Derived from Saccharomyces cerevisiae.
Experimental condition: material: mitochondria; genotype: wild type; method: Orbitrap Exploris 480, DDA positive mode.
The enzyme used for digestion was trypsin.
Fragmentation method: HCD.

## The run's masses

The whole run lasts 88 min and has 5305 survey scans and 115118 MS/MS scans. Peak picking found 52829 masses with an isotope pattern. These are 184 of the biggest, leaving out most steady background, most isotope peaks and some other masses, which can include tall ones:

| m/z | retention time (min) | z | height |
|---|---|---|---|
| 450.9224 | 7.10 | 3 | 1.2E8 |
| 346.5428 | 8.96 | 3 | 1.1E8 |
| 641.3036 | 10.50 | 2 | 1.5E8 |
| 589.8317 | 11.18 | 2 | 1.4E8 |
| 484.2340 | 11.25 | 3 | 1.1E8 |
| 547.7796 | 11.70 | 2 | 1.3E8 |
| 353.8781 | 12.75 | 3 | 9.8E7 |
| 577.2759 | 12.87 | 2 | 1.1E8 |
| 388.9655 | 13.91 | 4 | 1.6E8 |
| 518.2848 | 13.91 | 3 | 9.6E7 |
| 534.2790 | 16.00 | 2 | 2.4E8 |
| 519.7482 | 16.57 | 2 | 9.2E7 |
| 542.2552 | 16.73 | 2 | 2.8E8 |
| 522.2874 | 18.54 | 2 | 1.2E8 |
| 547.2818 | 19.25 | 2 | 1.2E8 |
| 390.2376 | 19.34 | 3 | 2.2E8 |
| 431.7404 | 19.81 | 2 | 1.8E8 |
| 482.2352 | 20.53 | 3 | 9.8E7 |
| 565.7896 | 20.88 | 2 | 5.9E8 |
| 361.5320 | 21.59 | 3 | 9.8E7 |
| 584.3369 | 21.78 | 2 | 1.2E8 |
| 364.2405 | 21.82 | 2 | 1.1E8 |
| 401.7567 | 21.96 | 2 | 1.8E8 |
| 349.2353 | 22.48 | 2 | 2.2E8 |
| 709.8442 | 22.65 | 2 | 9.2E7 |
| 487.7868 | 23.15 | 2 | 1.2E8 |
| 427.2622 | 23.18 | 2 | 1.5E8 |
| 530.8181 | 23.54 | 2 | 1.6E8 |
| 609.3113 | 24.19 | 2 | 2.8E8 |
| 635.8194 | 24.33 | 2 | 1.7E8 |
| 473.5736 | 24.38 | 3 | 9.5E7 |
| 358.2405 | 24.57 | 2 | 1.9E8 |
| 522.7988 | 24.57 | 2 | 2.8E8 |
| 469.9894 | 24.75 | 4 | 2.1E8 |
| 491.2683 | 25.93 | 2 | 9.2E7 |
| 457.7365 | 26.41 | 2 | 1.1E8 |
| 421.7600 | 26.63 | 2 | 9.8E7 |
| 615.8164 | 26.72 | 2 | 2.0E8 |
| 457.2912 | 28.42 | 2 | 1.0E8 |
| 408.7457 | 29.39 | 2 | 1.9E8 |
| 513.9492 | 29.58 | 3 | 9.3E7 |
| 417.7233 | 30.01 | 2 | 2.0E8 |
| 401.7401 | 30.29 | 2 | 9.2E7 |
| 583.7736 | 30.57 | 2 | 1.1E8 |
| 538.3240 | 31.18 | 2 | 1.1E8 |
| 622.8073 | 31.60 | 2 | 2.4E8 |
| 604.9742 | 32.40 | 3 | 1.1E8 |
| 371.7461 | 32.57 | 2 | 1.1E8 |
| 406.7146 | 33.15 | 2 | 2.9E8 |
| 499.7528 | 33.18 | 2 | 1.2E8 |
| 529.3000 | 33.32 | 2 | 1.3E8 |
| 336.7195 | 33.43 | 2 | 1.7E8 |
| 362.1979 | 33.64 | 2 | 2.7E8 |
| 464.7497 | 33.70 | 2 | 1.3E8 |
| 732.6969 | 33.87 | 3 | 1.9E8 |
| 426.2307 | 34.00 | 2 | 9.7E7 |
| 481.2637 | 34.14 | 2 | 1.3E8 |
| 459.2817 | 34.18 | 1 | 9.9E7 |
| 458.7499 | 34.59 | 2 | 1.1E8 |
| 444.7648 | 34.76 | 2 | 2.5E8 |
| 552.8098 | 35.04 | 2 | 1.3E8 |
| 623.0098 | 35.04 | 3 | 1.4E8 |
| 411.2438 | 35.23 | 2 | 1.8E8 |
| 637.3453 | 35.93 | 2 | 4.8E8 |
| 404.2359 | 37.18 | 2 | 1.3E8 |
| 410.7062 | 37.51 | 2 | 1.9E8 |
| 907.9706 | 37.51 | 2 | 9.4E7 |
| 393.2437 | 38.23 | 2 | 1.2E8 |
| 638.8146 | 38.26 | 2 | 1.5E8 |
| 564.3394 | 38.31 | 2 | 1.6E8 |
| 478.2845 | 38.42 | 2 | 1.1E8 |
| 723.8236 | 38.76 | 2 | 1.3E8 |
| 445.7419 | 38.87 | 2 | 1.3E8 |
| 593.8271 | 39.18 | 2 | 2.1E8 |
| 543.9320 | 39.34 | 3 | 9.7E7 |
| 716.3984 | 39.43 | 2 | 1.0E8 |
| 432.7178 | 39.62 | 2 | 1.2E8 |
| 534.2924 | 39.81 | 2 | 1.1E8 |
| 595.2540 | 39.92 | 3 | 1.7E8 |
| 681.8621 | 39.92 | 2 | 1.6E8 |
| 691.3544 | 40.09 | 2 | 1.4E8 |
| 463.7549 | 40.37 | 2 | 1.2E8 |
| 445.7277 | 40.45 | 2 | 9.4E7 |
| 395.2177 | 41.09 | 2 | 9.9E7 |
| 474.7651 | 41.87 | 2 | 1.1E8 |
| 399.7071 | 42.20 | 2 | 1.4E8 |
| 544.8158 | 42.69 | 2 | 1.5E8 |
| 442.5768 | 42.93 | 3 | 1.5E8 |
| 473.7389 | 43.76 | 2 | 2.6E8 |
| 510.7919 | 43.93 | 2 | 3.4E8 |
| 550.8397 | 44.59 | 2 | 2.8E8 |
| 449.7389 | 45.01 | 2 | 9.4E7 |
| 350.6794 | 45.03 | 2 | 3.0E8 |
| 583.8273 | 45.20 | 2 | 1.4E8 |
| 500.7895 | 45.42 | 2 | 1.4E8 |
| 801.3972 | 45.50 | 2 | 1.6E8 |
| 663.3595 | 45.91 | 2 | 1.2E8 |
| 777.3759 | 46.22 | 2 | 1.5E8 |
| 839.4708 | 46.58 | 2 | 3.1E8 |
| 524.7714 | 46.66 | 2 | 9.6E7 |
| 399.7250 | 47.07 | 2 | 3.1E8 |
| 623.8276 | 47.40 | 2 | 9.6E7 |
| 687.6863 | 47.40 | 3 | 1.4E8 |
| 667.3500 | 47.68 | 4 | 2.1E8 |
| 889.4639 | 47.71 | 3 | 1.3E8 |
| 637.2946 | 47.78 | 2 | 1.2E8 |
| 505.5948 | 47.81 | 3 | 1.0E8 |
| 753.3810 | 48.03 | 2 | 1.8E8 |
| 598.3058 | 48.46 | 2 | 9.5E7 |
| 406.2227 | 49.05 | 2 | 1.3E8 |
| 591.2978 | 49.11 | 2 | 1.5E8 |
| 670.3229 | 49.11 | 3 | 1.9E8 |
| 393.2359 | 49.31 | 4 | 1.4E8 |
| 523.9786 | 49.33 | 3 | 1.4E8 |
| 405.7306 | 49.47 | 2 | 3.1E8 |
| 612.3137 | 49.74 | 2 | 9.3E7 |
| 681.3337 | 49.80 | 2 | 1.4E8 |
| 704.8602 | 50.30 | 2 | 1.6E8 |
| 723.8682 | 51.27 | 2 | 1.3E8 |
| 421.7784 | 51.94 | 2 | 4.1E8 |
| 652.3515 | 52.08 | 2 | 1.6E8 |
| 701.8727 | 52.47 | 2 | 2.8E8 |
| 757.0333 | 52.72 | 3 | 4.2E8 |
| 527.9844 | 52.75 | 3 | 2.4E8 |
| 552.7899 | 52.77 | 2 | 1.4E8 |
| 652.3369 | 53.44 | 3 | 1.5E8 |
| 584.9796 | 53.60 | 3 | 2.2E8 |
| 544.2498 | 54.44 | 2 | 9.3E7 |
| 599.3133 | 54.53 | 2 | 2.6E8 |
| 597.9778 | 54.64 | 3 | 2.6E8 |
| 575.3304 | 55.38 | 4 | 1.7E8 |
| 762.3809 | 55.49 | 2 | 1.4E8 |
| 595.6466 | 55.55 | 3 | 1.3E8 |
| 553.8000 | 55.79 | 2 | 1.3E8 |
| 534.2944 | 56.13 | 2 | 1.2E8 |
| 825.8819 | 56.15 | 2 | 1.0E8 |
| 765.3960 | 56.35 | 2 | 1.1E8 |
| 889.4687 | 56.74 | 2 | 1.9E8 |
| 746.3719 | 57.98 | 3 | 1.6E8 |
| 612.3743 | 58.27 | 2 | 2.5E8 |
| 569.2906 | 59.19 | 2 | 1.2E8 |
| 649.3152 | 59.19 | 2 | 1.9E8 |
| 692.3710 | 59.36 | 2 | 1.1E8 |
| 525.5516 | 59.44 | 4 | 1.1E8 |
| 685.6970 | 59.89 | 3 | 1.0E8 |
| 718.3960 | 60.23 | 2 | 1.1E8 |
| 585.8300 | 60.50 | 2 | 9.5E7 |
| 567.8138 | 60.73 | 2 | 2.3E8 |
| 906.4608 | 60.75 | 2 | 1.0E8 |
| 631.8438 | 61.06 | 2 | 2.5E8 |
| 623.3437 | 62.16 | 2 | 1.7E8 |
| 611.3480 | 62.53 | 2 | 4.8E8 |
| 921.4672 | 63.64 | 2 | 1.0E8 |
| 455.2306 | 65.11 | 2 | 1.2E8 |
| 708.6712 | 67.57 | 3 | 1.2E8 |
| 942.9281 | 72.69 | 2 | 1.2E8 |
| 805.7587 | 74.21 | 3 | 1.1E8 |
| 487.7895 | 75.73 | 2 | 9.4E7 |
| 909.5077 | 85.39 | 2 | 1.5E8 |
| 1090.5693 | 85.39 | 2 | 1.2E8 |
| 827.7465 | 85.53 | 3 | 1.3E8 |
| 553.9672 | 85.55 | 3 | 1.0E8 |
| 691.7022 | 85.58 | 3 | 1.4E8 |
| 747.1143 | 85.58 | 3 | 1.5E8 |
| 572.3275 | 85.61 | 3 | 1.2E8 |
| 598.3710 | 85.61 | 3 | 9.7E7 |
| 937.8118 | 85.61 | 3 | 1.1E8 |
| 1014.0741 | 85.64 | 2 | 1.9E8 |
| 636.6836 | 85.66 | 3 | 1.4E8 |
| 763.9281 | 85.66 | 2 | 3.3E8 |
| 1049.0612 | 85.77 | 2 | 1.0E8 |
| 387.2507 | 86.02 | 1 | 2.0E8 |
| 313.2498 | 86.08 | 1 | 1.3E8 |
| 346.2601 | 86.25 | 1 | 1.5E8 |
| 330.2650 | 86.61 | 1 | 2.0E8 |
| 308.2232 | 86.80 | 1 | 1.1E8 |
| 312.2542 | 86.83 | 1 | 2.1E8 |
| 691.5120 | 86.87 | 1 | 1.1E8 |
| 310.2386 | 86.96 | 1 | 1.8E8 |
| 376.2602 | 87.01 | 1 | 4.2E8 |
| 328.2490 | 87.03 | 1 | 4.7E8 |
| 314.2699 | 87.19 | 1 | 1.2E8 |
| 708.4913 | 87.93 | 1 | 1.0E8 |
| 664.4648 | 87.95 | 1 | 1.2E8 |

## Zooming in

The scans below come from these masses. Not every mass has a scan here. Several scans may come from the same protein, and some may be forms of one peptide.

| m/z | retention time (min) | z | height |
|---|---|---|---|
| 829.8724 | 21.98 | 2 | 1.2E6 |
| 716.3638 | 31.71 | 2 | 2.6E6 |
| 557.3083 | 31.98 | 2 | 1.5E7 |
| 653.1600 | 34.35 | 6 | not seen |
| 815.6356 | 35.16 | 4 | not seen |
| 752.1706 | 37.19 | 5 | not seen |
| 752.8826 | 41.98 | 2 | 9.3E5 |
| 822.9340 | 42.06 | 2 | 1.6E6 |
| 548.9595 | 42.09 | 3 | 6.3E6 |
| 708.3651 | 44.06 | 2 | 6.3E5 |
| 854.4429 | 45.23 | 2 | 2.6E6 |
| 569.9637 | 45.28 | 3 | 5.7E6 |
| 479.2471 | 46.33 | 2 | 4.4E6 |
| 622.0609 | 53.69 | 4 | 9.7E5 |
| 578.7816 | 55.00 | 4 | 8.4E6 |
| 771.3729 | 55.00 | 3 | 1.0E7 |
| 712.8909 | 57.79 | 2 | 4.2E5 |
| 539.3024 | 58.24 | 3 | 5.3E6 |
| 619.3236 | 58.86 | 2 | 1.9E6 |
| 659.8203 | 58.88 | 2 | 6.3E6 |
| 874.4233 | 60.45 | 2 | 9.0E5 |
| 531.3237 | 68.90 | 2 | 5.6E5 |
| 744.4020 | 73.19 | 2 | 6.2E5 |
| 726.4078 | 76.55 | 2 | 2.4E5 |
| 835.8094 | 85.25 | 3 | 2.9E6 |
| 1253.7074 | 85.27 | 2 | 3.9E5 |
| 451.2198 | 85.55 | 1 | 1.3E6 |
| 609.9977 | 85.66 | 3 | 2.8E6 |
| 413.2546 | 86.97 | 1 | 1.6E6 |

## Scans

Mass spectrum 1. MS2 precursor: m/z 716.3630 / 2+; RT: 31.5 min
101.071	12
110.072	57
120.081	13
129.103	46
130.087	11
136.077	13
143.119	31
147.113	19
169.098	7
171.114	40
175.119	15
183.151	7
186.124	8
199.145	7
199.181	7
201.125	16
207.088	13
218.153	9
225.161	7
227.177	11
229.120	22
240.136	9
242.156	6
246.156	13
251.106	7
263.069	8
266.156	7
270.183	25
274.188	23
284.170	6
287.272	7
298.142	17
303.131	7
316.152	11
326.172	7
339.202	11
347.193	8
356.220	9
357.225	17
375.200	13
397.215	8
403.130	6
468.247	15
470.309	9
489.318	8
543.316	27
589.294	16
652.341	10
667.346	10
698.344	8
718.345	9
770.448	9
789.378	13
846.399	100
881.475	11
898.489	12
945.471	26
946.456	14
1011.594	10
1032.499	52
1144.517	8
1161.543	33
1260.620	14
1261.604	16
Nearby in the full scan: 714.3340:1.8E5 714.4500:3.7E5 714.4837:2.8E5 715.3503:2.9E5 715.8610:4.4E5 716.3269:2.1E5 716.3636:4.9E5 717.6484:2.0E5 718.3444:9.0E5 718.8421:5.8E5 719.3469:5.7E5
Peak assignments:
* 147.113 = y1 +K
* 218.153 = y2 +A
* 347.193 = y3 +E
* 543.316 = y5 +PV
* 770.448 = y7 +NL
* 898.489 = y8 +Q
* 1011.594 = y9 +I
* 129.103 = y1-H2O
* 130.087 = y1-NH3
* 201.125 = y2-NH3
* 881.475 = y8-NH3
* 403.130 = b4-H2O
* 101.071 = immonium Q
Match: GTDM(ox)IQNLPVEAK, 90%
Source protein: 3-oxoacyl-[acyl-carrier-protein] reductase (OAR1, P35731)

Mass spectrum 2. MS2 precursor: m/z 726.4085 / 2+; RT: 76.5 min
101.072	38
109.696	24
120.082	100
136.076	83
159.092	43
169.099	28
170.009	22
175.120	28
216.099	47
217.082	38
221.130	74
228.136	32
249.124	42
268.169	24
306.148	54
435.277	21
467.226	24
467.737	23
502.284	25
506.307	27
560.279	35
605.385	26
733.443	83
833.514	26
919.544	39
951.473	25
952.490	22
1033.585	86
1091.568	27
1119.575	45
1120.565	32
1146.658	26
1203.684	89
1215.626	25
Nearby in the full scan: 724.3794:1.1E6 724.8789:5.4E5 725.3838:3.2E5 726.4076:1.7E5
Peak assignments:
* 175.120 = y1 +R
* 435.277 = y3 +LF
* 506.307 = y4 +A
* 605.385 = y5 +V
* 733.443 = y6 +Q
* 919.544 = y8 +SV
* 1033.585 = y9 +N
* 1146.658 = y10 +L
* 1203.684 = y11 +G
* 249.124 = b2 +TF
* 306.148 = b3 +G
* 221.130 = a2
* 228.136 = internal-LN
* 101.072 = immonium Q
* 120.082 = immonium F
Match: TFGLNSVQVALFR, 99%
Source protein: Inner membrane mitoribosome receptor MBA1, mitochondrial (MBA1, P38300)

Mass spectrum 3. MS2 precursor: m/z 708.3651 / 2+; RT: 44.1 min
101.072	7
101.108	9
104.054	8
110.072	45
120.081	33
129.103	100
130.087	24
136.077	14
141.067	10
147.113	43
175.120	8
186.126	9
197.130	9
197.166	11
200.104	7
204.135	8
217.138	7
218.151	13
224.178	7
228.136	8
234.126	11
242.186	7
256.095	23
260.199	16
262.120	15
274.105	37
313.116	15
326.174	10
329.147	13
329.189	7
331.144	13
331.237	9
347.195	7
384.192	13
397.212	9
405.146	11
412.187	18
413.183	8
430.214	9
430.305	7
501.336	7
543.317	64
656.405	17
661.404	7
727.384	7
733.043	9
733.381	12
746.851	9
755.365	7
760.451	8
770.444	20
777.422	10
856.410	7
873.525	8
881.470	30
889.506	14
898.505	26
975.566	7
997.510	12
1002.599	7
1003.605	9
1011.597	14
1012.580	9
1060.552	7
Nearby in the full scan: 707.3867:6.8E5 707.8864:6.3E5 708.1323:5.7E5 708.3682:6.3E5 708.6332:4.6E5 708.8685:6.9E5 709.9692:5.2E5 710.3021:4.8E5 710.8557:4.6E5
Against scan 1, this peptide measures about 16.00 Da lighter. Recurring here: that scan's y1, y2, y3, y5, y7, y8 and y9.
Peak assignments:
* 147.113 = y1 +K
* 218.151 = y2 +A
* 347.195 = y3 +E
* 543.317 = y5 +PV
* 656.405 = y6 +L
* 770.444 = y7 +N
* 898.505 = y8 +Q
* 1011.597 = y9 +I
* 274.105 = b3 +GTD
* 405.146 = b4 +M
* 129.103 = y1-H2O
* 130.087 = y1-NH3
* 881.470 = y8-NH3
* 141.067 = b2-H2O
* 256.095 = b3-H2O
* 326.174 = internal-PVE
* 397.212 = internal-PVEA
* 101.072 = immonium Q
* 101.108 = immonium K
* 104.054 = immonium M
Match: GTDMIQNLPVEAK, 99%
Source protein: 3-oxoacyl-[acyl-carrier-protein] reductase (OAR1, P35731)

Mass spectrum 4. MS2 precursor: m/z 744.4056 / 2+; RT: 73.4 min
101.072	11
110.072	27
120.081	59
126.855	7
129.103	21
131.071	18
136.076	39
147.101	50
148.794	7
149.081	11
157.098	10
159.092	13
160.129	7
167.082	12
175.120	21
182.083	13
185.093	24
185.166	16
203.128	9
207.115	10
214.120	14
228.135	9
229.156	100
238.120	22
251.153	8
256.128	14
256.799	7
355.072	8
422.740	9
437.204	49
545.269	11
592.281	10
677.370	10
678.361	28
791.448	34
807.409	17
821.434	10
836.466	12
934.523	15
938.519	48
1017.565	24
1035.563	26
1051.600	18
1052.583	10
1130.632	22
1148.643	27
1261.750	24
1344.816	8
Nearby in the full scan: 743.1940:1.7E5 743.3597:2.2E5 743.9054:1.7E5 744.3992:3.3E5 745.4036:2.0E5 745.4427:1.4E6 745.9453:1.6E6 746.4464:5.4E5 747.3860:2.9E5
Peak assignments:
* 182.083 = y1 +Y
* 437.204 = y4 +PSA
* 251.153 = b2 +HL
* 678.361 = b7
* 791.448 = b8 +I
* 938.519 = b9 +F
* 1051.600 = b10 +I
* 1148.643 = b11 +P
* 1130.632 = b11-H2O
* 228.135 = internal-GVA
* 110.072 = immonium H
* 120.081 = immonium F
* 136.076 = immonium Y
Match: HLGVAAEIFIPSAY, 99%
Source protein: Inner membrane mitoribosome receptor MBA1, mitochondrial (MBA1, P38300)

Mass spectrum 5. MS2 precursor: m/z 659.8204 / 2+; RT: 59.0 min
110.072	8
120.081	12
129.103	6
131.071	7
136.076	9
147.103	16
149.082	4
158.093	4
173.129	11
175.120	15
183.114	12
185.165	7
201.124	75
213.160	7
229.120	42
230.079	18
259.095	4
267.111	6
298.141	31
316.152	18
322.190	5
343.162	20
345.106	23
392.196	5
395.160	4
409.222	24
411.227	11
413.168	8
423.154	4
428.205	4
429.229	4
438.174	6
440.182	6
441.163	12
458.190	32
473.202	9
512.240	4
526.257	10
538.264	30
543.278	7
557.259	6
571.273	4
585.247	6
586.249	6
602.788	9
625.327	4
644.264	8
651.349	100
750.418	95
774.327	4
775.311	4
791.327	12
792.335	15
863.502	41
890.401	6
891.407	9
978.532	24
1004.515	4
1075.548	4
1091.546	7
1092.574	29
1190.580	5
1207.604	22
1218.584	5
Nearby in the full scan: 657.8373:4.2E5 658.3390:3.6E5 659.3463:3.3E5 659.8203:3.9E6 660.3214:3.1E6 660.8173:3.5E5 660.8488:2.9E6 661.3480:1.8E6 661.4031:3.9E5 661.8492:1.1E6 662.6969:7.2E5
Peak assignments:
* 473.202 = y4
* 644.264 = y6 +GN
* 791.327 = y7 +F
* 890.401 = y8 +V
* 229.120 = b2 +DL
* 316.152 = b3 +S
* 429.229 = b4 +L
* 298.141 = b3-H2O
* 411.227 = b4-H2O
* 201.124 = a2
* 438.174 = internal-GNHE
* 110.072 = immonium H
* 120.081 = immonium F
Match: DLSLVFGNHEST, 99%
Source protein: Ferrochelatase, mitochondrial (HEM15, P16622)

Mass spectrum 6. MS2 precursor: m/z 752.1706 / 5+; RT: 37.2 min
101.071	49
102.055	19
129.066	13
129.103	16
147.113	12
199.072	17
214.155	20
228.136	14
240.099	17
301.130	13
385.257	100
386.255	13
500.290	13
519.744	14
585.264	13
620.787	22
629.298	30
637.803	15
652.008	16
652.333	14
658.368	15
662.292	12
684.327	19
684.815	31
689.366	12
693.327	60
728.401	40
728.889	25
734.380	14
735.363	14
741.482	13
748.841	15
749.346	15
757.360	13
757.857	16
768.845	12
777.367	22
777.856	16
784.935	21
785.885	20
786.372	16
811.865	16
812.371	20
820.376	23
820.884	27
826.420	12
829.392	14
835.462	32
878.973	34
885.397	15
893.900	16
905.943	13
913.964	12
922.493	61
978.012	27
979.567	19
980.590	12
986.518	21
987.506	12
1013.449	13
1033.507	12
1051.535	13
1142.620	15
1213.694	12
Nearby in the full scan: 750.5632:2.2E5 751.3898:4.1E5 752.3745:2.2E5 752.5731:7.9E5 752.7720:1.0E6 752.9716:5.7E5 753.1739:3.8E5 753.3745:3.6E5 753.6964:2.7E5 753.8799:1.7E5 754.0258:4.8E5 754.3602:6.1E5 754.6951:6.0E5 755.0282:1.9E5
Peak assignments:
* 385.257 = y3 +PLR
* 500.290 = y4 +D
* 979.567 = y8
* 1142.620 = y9 +Y
* 1213.694 = y10 +A
* 728.401 = y12(2+) +NQ
* 784.935 = y13(2+) +L
* 835.462 = y14(2+) +T
* 878.973 = y15(2+) +S
* 922.493 = y16(2+) +S
* 986.518 = y17(2+) +Q
* 519.744 = b9(2+)
* 913.964 = y16-NH3(2+)
* 978.012 = y17-NH3(2+)
* 101.071 = immonium Q
* 102.055 = immonium E
Match: (pyro)-QLQAQHHPDM(ox)AQQGSEQSSTLNQAYHTLKDPLR, 90%
Source protein: J-type co-chaperone JAC1, mitochondrial (JAC1, P53193)

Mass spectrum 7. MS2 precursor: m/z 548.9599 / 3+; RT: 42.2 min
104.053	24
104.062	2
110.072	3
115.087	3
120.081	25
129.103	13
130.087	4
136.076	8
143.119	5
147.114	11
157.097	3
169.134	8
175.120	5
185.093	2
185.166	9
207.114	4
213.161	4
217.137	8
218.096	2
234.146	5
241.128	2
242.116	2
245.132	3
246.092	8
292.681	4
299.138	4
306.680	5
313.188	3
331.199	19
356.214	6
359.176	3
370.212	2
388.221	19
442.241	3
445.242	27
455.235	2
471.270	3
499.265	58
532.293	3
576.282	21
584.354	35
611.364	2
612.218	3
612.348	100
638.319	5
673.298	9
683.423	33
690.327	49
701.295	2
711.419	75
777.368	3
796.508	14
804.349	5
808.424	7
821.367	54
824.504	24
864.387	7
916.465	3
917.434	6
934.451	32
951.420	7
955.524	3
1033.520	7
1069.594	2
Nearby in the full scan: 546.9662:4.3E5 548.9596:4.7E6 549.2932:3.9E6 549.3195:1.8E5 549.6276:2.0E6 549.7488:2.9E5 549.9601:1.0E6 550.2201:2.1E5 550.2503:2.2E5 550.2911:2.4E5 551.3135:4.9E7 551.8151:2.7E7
Peak assignments:
* 147.114 = y1 +K
* 234.146 = y2 +S
* 331.199 = y3 +P
* 388.221 = y4 +G
* 445.242 = y5 +G
* 576.282 = y6 +M
* 690.327 = y7 +N
* 821.367 = y8 +M
* 934.451 = y9 +L
* 1033.520 = y10 +V
* 442.241 = b4
* 499.265 = b5 +G
* 612.348 = b6 +I
* 306.680 = b6(2+)
* 711.419 = b7 +V
* 356.214 = b7(2+)
* 824.504 = b8 +L
* 1069.594 = b10 +MN
* 129.103 = y1-H2O
* 130.087 = y1-NH3
* 313.188 = y3-H2O
* 157.097 = y3-H2O(2+)
* 370.212 = y4-H2O
* 673.298 = y7-NH3
* 804.349 = y8-NH3
* 917.434 = y9-NH3
* 241.128 = b5-H2O(2+)
* 471.270 = a5
* 584.354 = a6
* 683.423 = a7
* 796.508 = a8
* 185.093 = internal-SP
* 185.166 = internal-IV-CO
* 213.161 = internal-IV
* 217.137 = internal-LM-CO
* 218.096 = internal-MN-CO
* 242.116 = internal-GPS
* 245.132 = internal-LM
* 246.092 = internal-MN
* 299.138 = internal-GGPS
* 359.176 = internal-LMN
* 104.053 = immonium M
Match: RSPTGIVLMNMGGPSK, 99%
Source protein: Ferrochelatase, mitochondrial (HEM15, P16622)

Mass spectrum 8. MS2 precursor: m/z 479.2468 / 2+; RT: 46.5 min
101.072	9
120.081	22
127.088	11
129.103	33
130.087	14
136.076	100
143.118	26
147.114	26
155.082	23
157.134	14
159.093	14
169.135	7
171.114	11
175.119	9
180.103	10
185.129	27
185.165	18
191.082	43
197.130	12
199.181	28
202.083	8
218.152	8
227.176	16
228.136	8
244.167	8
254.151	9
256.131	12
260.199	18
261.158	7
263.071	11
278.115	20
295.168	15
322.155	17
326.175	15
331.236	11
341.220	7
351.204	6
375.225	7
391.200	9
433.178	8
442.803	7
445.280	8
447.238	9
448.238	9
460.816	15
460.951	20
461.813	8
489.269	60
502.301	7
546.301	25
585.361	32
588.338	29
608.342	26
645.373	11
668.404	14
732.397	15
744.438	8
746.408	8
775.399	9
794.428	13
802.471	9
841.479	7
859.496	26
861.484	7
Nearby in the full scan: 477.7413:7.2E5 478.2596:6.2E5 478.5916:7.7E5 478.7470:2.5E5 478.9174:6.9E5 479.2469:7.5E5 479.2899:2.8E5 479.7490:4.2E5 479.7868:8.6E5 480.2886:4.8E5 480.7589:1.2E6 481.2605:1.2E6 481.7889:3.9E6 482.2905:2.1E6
Peak assignments:
* 147.114 = y1 +K
* 218.152 = y2 +A
* 331.236 = y3 +L
* 445.280 = y4 +N
* 608.342 = y5 +Y
* 794.428 = y6 +W
* 129.103 = y1-H2O
* 130.087 = y1-NH3
* 322.155 = a2
* 391.200 = internal-YNL
* 136.076 = immonium Y
* 159.093 = immonium W
Match: YWYNLAK, 99%
Source protein: J-type co-chaperone JAC1, mitochondrial (JAC1, P53193)

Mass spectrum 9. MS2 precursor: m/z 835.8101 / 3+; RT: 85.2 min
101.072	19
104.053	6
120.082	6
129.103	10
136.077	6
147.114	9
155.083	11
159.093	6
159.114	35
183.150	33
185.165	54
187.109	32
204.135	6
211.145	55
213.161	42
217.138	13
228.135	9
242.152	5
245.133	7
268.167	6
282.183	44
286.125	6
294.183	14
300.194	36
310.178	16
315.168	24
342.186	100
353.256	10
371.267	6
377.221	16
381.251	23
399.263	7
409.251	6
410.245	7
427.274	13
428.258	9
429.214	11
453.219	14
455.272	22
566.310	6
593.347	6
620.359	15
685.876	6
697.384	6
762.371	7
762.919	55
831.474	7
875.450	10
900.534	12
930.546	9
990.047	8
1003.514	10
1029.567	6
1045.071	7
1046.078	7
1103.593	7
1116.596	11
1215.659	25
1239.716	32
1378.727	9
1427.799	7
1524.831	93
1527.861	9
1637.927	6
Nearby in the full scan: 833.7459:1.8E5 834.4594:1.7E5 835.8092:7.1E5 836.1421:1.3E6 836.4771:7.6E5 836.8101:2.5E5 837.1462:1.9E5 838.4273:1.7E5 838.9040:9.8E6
Peak assignments:
* 147.114 = y1 +K
* 310.178 = y2 +Y
* 409.251 = y3 +V
* 900.534 = y7
* 1029.567 = y8 +E
* 1239.716 = y10 +PL
* 620.359 = y10(2+)
* 685.876 = y11(2+) +M
* 1427.799 = y12 +G
* 1524.831 = y13 +P
* 762.919 = y13(2+)
* 1637.927 = y14 +I
* 990.047 = y17(2+) +PIM
* 213.161 = b2 +LV
* 300.194 = b3 +S
* 399.263 = b4 +V
* 129.103 = y1-H2O
* 1045.071 = y18-H2O(2+)
* 282.183 = b3-H2O
* 381.251 = b4-H2O
* 185.165 = a2
* 371.267 = a4
* 155.083 = internal-PG
* 159.114 = internal-VS-CO
* 183.150 = internal-PI-CO
* 187.109 = internal-VS
* 211.145 = internal-PI
* 217.138 = internal-IM-CO
* 228.135 = internal-VQ
* 242.152 = internal-LQ
* 245.133 = internal-IM
* 268.167 = internal-IPG
* 286.125 = internal-PGM
* 315.168 = internal-SVQ
* 342.186 = internal-PIM
* 455.272 = internal-PIMI
* 101.072 = immonium Q
* 104.053 = immonium M
* 136.077 = immonium Y
Match: LVSVQPIMIPGMPLEHLQLVYK, 99%
Source protein: Inner membrane mitoribosome receptor MBA1, mitochondrial (MBA1, P38300)

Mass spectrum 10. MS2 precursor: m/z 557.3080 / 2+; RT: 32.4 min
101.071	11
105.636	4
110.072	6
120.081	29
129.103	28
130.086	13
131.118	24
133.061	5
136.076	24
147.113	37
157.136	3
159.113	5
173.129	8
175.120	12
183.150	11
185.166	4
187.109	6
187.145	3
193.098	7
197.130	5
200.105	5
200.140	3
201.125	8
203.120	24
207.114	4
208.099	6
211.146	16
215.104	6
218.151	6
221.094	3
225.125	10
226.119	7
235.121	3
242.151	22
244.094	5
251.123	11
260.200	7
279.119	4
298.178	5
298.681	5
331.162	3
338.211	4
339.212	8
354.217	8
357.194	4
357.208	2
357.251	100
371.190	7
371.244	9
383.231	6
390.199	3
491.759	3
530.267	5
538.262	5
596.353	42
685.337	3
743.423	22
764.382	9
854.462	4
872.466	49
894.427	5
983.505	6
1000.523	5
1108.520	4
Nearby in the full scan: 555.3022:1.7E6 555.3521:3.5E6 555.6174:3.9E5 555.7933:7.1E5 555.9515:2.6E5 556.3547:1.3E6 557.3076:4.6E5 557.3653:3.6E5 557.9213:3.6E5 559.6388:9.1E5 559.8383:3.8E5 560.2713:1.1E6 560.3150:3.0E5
Peak assignments:
* 175.120 = y1 +R
* 371.244 = y3 +PV
* 596.353 = y5 +PQ
* 298.681 = y5(2+)
* 743.423 = y6 +F
* 872.466 = y7 +E
* 1000.523 = y8 +Q
* 242.151 = b2 +LQ
* 371.190 = b3 +E
* 354.217 = y3-NH3
* 854.462 = y7-H2O
* 983.505 = y8-NH3
* 491.759 = y8-H2O(2+)
* 225.125 = b2-NH3
* 101.071 = immonium Q
* 120.081 = immonium F
Match: LQEFPQPVR, 99%
Source protein: Ferrochelatase, mitochondrial (HEM15, P16622)

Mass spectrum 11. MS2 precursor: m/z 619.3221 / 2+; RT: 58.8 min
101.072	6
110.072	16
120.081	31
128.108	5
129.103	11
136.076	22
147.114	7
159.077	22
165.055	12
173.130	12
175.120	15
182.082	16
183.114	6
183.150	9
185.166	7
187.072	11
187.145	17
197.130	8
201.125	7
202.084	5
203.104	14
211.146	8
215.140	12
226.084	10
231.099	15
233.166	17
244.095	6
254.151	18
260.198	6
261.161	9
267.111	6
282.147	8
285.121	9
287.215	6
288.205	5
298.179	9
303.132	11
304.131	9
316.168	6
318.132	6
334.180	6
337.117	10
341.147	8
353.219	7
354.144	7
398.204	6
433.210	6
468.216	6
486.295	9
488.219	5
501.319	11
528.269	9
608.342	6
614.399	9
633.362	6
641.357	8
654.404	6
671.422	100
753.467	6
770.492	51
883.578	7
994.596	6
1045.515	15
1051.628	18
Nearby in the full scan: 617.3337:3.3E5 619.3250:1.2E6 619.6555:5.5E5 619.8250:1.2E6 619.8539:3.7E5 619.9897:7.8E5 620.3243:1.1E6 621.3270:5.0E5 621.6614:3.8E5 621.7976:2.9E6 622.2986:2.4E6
Peak assignments:
* 182.082 = y1 +Y
* 231.099 = b2 +TE
* 318.132 = b3 +S
* 528.269 = b5 +PI
* 641.357 = b6 +I
* 203.104 = a2
* 136.076 = immonium Y
Match: TESPIISNTLY, 80%
Source protein: Cytochrome c oxidase assembly factor 1 (COA1, P40452), if the peptide is right

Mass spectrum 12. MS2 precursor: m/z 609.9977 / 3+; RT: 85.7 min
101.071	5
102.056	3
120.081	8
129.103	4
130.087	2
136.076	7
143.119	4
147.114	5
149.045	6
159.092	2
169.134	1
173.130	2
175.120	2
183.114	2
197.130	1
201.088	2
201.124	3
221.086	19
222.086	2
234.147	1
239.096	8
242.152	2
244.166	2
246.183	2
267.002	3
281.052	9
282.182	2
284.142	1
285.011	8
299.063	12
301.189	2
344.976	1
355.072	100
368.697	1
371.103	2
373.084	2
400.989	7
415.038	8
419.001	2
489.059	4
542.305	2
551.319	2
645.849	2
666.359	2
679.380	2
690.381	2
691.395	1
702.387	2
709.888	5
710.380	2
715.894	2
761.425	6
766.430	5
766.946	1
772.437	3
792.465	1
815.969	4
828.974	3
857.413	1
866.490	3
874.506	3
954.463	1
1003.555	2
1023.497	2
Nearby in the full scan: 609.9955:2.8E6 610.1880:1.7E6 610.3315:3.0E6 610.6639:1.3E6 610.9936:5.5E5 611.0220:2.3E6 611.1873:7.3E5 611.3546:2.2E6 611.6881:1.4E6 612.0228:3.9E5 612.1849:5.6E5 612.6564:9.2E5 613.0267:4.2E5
Peak assignments:
* 147.114 = y1 +K
* 244.166 = y2 +P
* 301.189 = y3 +G
* 690.381 = y6 +EFL
* 761.425 = y7 +A
* 874.506 = y8 +I
* 1003.555 = y9 +E
* 284.142 = b2 +PW
* 954.463 = b9
* 129.103 = y1-H2O
* 130.087 = y1-NH3
* 101.071 = immonium Q
* 102.056 = immonium E
* 120.081 = immonium F
* 159.092 = immonium W
Match: PWLGAQTAEIAEFLGPK, 90%
Source protein: Ferrochelatase, mitochondrial (HEM15, P16622)

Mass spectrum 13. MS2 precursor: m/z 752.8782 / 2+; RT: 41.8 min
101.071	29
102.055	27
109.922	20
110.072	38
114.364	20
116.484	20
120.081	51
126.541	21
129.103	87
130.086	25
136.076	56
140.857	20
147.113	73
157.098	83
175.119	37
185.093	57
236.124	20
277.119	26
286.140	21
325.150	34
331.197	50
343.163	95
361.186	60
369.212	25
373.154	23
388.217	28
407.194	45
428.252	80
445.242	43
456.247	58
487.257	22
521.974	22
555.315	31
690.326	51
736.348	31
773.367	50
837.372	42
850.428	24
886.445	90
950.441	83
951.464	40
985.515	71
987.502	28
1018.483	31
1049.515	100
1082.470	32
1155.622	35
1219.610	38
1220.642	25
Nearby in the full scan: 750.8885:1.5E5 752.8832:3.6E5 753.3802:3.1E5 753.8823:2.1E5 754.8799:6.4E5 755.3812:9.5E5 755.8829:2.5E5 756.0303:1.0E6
Compared with scan 7, the neutral mass is about 140.12 Da lighter. The peaks in common include scan 7's y1, y3, y4, y5 and y7.
Peak assignments:
* 147.113 = y1 +K
* 331.197 = y3 +PS
* 388.217 = y4 +G
* 445.242 = y5 +G
* 690.326 = y7 +NM
* 837.372 = y8 +M(ox)
* 950.441 = y9 +L
* 1049.515 = y10 +V
* 1219.610 = y12 +GI
* 185.093 = b2 +SP
* 286.140 = b3 +T
* 343.163 = b4 +G
* 456.247 = b5 +I
* 555.315 = b6 +V
* 129.103 = y1-H2O
* 130.086 = y1-NH3
* 773.367 = y8-CH4SO
* 886.445 = y9-CH4SO
* 985.515 = y10-CH4SO
* 1155.622 = y12-CH4SO
* 325.150 = b4-H2O
* 157.098 = a2
* 428.252 = a5
* 369.212 = internal-PTGI
Match: SPTGIVLM(ox)NMGGPSK, 98%
Source protein: Ferrochelatase, mitochondrial (HEM15, P16622)

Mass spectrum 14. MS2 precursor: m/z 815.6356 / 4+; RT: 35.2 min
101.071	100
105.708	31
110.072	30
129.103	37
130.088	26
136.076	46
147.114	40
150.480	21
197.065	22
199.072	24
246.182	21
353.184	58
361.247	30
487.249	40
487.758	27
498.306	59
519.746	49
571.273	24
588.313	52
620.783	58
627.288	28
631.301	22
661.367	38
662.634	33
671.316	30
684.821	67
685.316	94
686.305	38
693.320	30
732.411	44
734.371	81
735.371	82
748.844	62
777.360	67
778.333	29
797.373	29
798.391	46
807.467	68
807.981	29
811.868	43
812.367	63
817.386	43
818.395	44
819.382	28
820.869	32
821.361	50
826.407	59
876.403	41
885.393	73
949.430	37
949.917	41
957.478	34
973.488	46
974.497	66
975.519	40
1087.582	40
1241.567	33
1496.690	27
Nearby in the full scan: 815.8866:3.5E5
Peak assignments:
* 147.114 = y1 +K
* 361.247 = y3 +TL
* 498.306 = y4 +H
* 661.367 = y5 +Y
* 732.411 = y6 +A
* 974.497 = y8 +NQ
* 487.758 = y8(2+)
* 1087.582 = y9 +L
* 631.301 = y17(3+)
* 353.184 = b3 +(pyro)-QLQ
* 826.407 = b7
* 519.746 = b9(2+) +PD
* 620.783 = b11(2+) +MA
* 684.821 = b12(2+) +Q
* 1496.690 = b13 +Q
* 748.844 = b13(2+)
* 777.360 = b14(2+) +G
* 820.869 = b15(2+) +S
* 885.393 = b16(2+) +E
* 949.430 = b17(2+) +Q
* 129.103 = y1-H2O
* 130.088 = y1-NH3
* 957.478 = y8-NH3
* 671.316 = b6-H2O
* 811.868 = b15-H2O(2+)
* 812.367 = b15-NH3(2+)
* 876.403 = b16-H2O(2+)
* 101.071 = immonium Q
* 110.072 = immonium H
* 136.076 = immonium Y
* 685.316 = b12(2+)+i
Match: (pyro)-QLQAQHHPDMAQQGSEQSSTLNQAYHTLK, 99%
Source protein: J-type co-chaperone JAC1, mitochondrial (JAC1, P53193)

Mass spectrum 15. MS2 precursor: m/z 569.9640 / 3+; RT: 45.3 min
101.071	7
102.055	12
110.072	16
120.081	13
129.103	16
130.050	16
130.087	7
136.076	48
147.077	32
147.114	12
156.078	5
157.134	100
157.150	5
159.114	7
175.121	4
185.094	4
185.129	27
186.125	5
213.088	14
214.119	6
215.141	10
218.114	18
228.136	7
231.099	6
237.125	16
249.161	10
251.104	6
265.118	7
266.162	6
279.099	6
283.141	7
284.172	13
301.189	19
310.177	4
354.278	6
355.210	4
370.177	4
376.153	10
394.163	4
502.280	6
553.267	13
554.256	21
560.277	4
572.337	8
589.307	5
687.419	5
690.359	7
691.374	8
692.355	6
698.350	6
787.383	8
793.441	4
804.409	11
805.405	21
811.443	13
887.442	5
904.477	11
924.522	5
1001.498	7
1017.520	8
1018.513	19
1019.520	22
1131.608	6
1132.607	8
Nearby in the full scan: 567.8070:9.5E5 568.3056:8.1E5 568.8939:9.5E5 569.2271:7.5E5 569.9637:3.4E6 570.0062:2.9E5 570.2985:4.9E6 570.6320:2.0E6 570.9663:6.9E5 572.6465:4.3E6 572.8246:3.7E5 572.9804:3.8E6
Peak assignments:
* 147.114 = y1 +K
* 284.172 = y2 +H
* 355.210 = y3 +A
* 502.280 = y4 +F
* 589.307 = y5 +S
* 690.359 = y6 +T
* 804.409 = y7 +N
* 1017.520 = y9 +NV
* 185.129 = b2 +AI
* 691.374 = b6
* 805.405 = b7 +N
* 904.477 = b8 +V
* 1018.513 = b9 +N
* 129.103 = y1-H2O
* 130.087 = y1-NH3
* 266.162 = y2-H2O
* 560.277 = b5-H2O
* 787.383 = b7-H2O
* 887.442 = b8-NH3
* 1001.498 = b9-NH3
* 157.134 = a2
* 186.125 = internal-NV-CO
* 213.088 = internal-ET-H2O
* 214.119 = internal-NV
* 228.136 = internal-IN
* 231.099 = internal-ET
* 237.125 = internal-TY-CO
* 265.118 = internal-TY
* 376.153 = internal-ETY-H2O
* 394.163 = internal-ETY
* 102.055 = immonium E
* 110.072 = immonium H
* 120.081 = immonium F
* 136.076 = immonium Y
* 1019.520 = b9+i
Match: AIETYINVNTSFAHK, 99%
Source protein: Inner membrane mitoribosome receptor MBA1, mitochondrial (MBA1, P38300)

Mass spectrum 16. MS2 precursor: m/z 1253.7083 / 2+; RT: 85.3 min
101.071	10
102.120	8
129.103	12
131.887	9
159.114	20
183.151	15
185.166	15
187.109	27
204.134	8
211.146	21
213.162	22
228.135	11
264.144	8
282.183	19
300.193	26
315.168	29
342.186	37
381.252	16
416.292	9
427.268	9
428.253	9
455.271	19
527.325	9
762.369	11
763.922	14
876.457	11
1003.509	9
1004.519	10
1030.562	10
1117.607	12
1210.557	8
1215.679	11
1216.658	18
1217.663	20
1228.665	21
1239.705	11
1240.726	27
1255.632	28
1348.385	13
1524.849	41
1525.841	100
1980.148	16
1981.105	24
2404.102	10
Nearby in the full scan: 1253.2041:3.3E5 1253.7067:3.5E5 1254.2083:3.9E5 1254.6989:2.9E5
Peak assignments:
* 1239.705 = y10
* 1524.849 = y13 +PGM
* 213.162 = b2 +LV
* 300.193 = b3 +S
* 527.325 = b5 +VQ
* 129.103 = y1-H2O
* 876.457 = y15-NH3(2+)
* 282.183 = b3-H2O
* 381.252 = b4-H2O
* 185.166 = a2
* 315.168 = internal-SVQ
* 342.186 = internal-PIM
* 455.271 = internal-PIMI
* 101.071 = immonium Q
* 1525.841 = y13+i
Match: LVSVQPIMIPGMPLEHLQLVYK as its M+1 isotope, 60%
Source protein: Inner membrane mitoribosome receptor MBA1, mitochondrial (MBA1, P38300), if the peptide is right

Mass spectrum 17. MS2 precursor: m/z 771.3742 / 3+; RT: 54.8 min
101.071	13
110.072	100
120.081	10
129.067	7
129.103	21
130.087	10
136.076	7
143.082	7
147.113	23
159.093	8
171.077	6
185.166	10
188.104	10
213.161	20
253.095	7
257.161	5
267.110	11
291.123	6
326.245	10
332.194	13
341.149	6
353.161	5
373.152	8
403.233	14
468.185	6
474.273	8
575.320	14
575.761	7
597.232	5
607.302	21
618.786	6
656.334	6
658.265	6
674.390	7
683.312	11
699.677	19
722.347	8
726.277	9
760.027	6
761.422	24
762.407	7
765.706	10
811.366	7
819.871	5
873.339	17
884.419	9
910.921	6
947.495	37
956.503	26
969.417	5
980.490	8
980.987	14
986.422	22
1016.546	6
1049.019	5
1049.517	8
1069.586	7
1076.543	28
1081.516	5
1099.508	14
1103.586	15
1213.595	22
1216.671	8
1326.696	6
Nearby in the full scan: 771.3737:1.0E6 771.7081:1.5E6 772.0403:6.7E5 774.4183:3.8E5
Peak assignments:
* 147.113 = y1 +K
* 332.194 = y3 +GQ
* 403.233 = y4 +A
* 474.273 = y5 +A
* 575.320 = y6 +T
* 674.390 = y7 +V
* 761.422 = y8 +S
* 947.495 = y9 +W
* 1076.543 = y10 +E
* 1213.595 = y11 +H
* 607.302 = y11(2+)
* 1326.696 = y12 +I
* 980.490 = y17(2+)
* 1049.019 = y18(2+) +H
* 699.677 = y18(3+)
* 353.161 = b3 +NTH
* 468.185 = b4 +D
* 597.232 = b5 +E
* 726.277 = b6 +E
* 873.339 = b7 +F
* 986.422 = b8 +L
* 1099.508 = b9 +I
* 618.786 = b10(2+) +H
* 683.312 = b11(2+) +E
* 819.871 = b13(2+) +WS
* 129.103 = y1-H2O
* 130.087 = y1-NH3
* 257.161 = y2-H2O
* 969.417 = b8-NH3
* 1081.516 = b9-H2O
* 811.366 = b13-NH3(2+)
* 910.921 = b15-H2O(2+)
* 188.104 = a2
* 765.706 = prec-NH3(3+)
* 129.067 = internal-AG
* 143.082 = internal-AA
* 253.095 = internal-HD
* 267.110 = internal-HE
* 101.071 = immonium Q
* 110.072 = immonium H
* 120.081 = immonium F
* 159.093 = immonium W
* 980.987 = y17(2+)+i
* 1049.517 = y18(2+)+i
Match: NTHDEEFLIHEWSVTAAGQK, 99%
Source protein: Cytochrome c oxidase assembly factor 1 (COA1, P40452)

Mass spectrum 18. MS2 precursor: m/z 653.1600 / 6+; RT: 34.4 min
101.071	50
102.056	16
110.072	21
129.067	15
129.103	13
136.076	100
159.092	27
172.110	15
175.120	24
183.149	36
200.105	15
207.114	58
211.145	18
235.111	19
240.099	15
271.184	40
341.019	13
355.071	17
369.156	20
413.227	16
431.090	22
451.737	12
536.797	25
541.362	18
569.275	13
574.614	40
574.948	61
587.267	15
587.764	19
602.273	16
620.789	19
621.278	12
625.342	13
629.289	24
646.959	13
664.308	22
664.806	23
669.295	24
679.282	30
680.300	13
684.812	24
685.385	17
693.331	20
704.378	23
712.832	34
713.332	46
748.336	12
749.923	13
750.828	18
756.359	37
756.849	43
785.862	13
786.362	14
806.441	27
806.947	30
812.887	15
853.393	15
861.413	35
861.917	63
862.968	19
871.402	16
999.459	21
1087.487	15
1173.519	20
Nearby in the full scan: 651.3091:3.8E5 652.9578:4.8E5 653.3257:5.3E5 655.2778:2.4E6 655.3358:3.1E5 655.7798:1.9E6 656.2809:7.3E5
Peak assignments:
* 175.120 = y1 +R
* 541.362 = y4 +PLR
* 271.184 = y4(2+)
* 685.385 = y11(2+)
* 806.441 = y13(2+) +NQ
* 862.968 = y14(2+) +L
* 629.289 = b11(2+)
* 693.331 = b12(2+) +Q
* 785.862 = b14(2+) +QG
* 620.789 = b11-NH3(2+)
* 684.812 = b12-NH3(2+)
* 748.336 = b13-H2O(2+)
* 101.071 = a1
* 102.056 = immonium E
* 110.072 = immonium H
* 136.076 = immonium Y
* 786.362 = b14(2+)+i
* 806.947 = y13(2+)+i
Match: QLQAQHHPDMAQQGSEQSSTLNQAYHTLKDPLRR, 60%
Source protein: J-type co-chaperone JAC1, mitochondrial (JAC1, P53193), if the peptide is right

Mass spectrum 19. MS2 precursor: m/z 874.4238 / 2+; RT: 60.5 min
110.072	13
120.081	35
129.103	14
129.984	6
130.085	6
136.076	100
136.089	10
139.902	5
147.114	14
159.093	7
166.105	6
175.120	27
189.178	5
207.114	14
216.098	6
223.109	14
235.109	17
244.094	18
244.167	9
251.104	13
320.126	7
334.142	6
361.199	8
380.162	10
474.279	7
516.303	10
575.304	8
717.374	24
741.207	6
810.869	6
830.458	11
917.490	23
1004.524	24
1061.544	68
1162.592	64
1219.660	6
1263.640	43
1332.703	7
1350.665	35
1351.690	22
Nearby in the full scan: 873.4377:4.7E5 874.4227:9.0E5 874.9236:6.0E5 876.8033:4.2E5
Peak assignments:
* 175.120 = y1 +R
* 361.199 = y2 +W
* 474.279 = y3 +L
* 717.374 = y5 +NE
* 830.458 = y6 +I
* 917.490 = y7 +S
* 1004.524 = y8 +S
* 1061.544 = y9 +G
* 1162.592 = y10 +T
* 1263.640 = y11 +T
* 1350.665 = y12 +S
* 235.109 = b2 +FS
* 380.162 = b3-H2O
* 207.114 = a2
* 216.098 = internal-NE-CO
* 223.109 = internal-SY-CO
* 244.094 = internal-NE
* 251.104 = internal-SY
* 120.081 = immonium F
* 136.076 = immonium Y
* 159.093 = immonium W
Match: FSYSTTGSSINELWR, 99%
Source protein: Ferrochelatase, mitochondrial (HEM15, P16622)

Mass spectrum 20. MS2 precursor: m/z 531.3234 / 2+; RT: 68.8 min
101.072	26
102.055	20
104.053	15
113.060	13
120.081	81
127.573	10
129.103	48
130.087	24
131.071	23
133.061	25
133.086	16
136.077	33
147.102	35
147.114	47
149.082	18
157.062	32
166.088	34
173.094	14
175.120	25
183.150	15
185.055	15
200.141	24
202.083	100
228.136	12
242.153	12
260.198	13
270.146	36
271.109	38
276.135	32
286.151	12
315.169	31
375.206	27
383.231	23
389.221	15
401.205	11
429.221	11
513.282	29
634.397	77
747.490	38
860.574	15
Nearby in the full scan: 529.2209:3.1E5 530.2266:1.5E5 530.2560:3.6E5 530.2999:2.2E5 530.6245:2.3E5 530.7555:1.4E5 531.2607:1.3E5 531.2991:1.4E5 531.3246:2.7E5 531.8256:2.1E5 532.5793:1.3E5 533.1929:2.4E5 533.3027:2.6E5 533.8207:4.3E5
Peak assignments:
* 147.114 = y1 +K
* 260.198 = y2 +L
* 634.397 = y5 +FQV
* 747.490 = y6 +L
* 860.574 = y7 +L
* 202.083 = b2 +SN
* 315.169 = b3 +L
* 129.103 = y1-H2O
* 130.087 = y1-NH3
* 185.055 = b2-NH3
* 375.206 = internal-FQV
* 389.221 = internal-LFQ
* 101.072 = immonium Q
* 120.081 = immonium F
Match: SNLLFQVLK, 99%
Source protein: Nicotinamide mononucleotide adenylyltransferase (POF1, P25576)

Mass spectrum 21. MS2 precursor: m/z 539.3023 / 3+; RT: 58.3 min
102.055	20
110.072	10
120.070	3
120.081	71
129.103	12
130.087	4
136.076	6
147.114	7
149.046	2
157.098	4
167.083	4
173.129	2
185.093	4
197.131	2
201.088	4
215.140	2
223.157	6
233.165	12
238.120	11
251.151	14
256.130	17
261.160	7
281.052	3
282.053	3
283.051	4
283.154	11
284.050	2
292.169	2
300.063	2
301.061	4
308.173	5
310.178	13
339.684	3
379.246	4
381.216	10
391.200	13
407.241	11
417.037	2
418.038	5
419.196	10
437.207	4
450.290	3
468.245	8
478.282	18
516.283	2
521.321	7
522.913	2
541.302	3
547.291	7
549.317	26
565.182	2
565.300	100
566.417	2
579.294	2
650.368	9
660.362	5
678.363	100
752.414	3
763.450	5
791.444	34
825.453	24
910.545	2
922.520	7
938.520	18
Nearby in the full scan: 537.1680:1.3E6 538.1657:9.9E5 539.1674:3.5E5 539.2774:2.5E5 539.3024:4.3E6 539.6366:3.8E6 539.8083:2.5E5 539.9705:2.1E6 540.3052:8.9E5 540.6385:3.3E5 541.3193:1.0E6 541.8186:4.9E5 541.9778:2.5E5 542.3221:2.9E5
Against scan 4, this peptide measures about 128.09 Da heavier. Shared peaks include scan 4's b2, b7, b8 and b9. Moved by the same mass: scan 4's y1 to 310.178 (y2 here), y4 to 565.300 (y5 here).
Peak assignments:
* 147.114 = y1 +K
* 310.178 = y2 +Y
* 381.216 = y3 +A
* 468.245 = y4 +S
* 565.300 = y5 +P
* 283.154 = y5(2+)
* 825.453 = y7 +FI
* 251.151 = b2 +HL
* 308.173 = b3 +G
* 407.241 = b4 +V
* 478.282 = b5 +A
* 549.317 = b6 +A
* 678.363 = b7 +E
* 339.684 = b7(2+)
* 791.444 = b8 +I
* 938.520 = b9 +F
* 129.103 = y1-H2O
* 130.087 = y1-NH3
* 292.169 = y2-H2O
* 547.291 = y5-H2O
* 223.157 = a2
* 379.246 = a4
* 521.321 = a6
* 650.368 = a7
* 763.450 = a8
* 157.098 = internal-GV
* 167.083 = internal-PS-H2O
* 185.093 = internal-PS
* 201.088 = internal-AE
* 233.165 = internal-IF-CO
* 238.120 = internal-PSA-H2O
* 256.130 = internal-PSA
* 261.160 = internal-IF
* 419.196 = internal-PSAY
* 102.055 = immonium E
* 110.072 = immonium H
* 120.081 = immonium F
* 136.076 = immonium Y
Match: HLGVAAEIFIPSAYK, 99%
Source protein: Inner membrane mitoribosome receptor MBA1, mitochondrial (MBA1, P38300)

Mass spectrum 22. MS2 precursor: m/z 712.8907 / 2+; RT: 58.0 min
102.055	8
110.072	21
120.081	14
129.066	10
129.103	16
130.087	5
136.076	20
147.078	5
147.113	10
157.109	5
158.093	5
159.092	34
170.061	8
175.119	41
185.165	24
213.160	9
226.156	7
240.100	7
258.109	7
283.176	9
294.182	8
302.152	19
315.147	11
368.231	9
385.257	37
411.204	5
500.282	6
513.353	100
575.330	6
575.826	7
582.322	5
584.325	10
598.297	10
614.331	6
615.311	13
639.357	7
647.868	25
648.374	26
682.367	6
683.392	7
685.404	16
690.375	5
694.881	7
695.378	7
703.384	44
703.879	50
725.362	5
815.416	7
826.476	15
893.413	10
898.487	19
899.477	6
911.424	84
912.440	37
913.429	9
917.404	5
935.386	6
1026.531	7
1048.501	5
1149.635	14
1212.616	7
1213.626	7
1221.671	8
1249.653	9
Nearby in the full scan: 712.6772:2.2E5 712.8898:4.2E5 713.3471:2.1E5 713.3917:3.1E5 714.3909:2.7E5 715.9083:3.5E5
Peak assignments:
* 302.152 = y2 +PW
* 584.325 = y5 +GPK
* 683.392 = y6 +V
* 1026.531 = y9 +QSQ
* 1212.616 = y10 +W
* 213.160 = b2 +LV
* 614.331 = b5 +WQS
* 898.487 = b8 +QVG
* 598.297 = y10-NH3(2+)
* 725.362 = b6-NH3
* 185.165 = a2
* 703.879 = prec-H2O(2+)
* 283.176 = internal-GPK
* 159.092 = immonium W
* 1213.626 = y10+i
Match: LVWQSQVGPKPW, 80%
Source protein: Ferrochelatase, mitochondrial (HEM15, P16622), if the peptide is right

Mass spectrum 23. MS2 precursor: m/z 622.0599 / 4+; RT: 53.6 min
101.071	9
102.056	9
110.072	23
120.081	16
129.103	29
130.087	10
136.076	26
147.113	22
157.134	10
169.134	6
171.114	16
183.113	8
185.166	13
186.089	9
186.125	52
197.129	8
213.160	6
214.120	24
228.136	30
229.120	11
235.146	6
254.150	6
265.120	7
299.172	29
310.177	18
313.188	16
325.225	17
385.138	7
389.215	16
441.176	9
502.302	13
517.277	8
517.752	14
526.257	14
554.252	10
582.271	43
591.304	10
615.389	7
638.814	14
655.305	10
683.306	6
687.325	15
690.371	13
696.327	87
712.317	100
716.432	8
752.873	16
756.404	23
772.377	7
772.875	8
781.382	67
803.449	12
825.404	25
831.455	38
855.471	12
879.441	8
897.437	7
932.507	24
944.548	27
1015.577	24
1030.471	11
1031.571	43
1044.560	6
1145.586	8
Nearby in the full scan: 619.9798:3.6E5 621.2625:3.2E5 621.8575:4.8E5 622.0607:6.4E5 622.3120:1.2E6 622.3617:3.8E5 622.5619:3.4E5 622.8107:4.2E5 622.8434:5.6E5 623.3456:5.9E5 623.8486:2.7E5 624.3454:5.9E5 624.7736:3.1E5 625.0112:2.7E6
Peak assignments:
* 147.113 = y1 +K
* 310.177 = y2 +Y
* 526.257 = y4 +SE
* 655.305 = y5 +E
* 712.317 = y6 +G
* 825.404 = y7 +I
* 441.176 = b4
* 554.252 = b5 +I
* 683.306 = b6 +E
* 897.437 = b8 +TL
* 517.752 = b9(2+) +H
* 582.271 = b10(2+) +E
* 638.814 = b11(2+) +I
* 696.327 = b12(2+) +D
* 752.873 = b13(2+) +L
* 781.382 = b14(2+) +G
* 129.103 = y1-H2O
* 130.087 = y1-NH3
* 879.441 = b8-H2O
* 687.325 = b12-H2O(2+)
* 772.377 = b14-H2O(2+)
* 171.114 = internal-LG
* 185.166 = internal-VI-CO
* 213.160 = internal-VI
* 229.120 = internal-ID
* 102.056 = immonium E
* 110.072 = immonium H
* 136.076 = immonium Y
* 772.875 = b14-H2O(2+)+i
Match: TSDHIETLHEIDLGVIGESEYK, 99%
Source protein: Ferrochelatase, mitochondrial (HEM15, P16622)

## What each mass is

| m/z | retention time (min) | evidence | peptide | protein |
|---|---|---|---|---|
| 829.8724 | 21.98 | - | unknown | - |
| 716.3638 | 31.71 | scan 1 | GTDM(ox)IQNLPVEAK | OAR1 |
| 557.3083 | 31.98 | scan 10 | LQEFPQPVR | HEM15 |
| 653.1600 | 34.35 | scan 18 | QLQAQHHPDMAQQGSEQSSTLNQAYHTLKDPLRR (uncertain) | JAC1, if the peptide is right |
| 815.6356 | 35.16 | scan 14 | (pyro)-QLQAQHHPDMAQQGSEQSSTLNQAYHTLK | JAC1 |
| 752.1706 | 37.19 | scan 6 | (pyro)-QLQAQHHPDM(ox)AQQGSEQSSTLNQAYHTLKDPLR | JAC1 |
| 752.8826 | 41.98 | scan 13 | SPTGIVLM(ox)NMGGPSK | HEM15 |
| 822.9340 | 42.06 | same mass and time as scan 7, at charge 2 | RSPTGIVLMNMGGPSK | HEM15 |
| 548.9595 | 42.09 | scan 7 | RSPTGIVLMNMGGPSK | HEM15 |
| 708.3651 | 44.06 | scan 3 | GTDMIQNLPVEAK | OAR1 |
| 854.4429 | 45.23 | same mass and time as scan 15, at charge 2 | AIETYINVNTSFAHK | MBA1 |
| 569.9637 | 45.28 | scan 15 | AIETYINVNTSFAHK | MBA1 |
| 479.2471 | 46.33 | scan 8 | YWYNLAK | JAC1 |
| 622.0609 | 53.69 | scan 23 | TSDHIETLHEIDLGVIGESEYK | HEM15 |
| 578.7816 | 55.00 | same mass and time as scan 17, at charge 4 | NTHDEEFLIHEWSVTAAGQK | COA1 |
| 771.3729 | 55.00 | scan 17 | NTHDEEFLIHEWSVTAAGQK | COA1 |
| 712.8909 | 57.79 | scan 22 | LVWQSQVGPKPW (uncertain) | HEM15, if the peptide is right |
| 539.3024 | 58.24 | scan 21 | HLGVAAEIFIPSAYK | MBA1 |
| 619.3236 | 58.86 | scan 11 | TESPIISNTLY (uncertain) | COA1, if the peptide is right |
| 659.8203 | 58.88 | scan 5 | DLSLVFGNHEST | HEM15 |
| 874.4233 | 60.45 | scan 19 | FSYSTTGSSINELWR | HEM15 |
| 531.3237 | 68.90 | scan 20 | SNLLFQVLK | POF1 |
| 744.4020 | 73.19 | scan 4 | HLGVAAEIFIPSAY | MBA1 |
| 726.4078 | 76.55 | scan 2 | TFGLNSVQVALFR | MBA1 |
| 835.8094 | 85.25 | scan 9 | LVSVQPIMIPGMPLEHLQLVYK | MBA1 |
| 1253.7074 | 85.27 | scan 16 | LVSVQPIMIPGMPLEHLQLVYK as its M+1 isotope (uncertain) | MBA1, if the peptide is right |
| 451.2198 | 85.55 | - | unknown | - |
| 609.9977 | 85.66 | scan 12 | PWLGAQTAEIAEFLGPK | HEM15 |
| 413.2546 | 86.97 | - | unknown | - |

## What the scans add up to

- Scans 2, 4, 9, 15 and 21: 5 peptides of Inner membrane mitoribosome receptor MBA1, mitochondrial (MBA1, P38300). These scans cover residues 55-69, 91-103, 119-133 and 176-197 of its 278 residues. Scan 16 may belong here too.
- Scans 5, 7, 10, 12, 13, 19 and 23: 7 peptides of Ferrochelatase, mitochondrial (HEM15, P16622). These scans cover residues 36-51, 166-180, 217-225, 281-297, 309-330 and 382-393 of its 393 residues. Scan 22 may belong here too.
- Scans 6, 8 and 14: 3 peptides of J-type co-chaperone JAC1, mitochondrial (JAC1, P53193). These scans cover residues 42-74 and 163-169 of its 184 residues. Scan 18 may belong here too.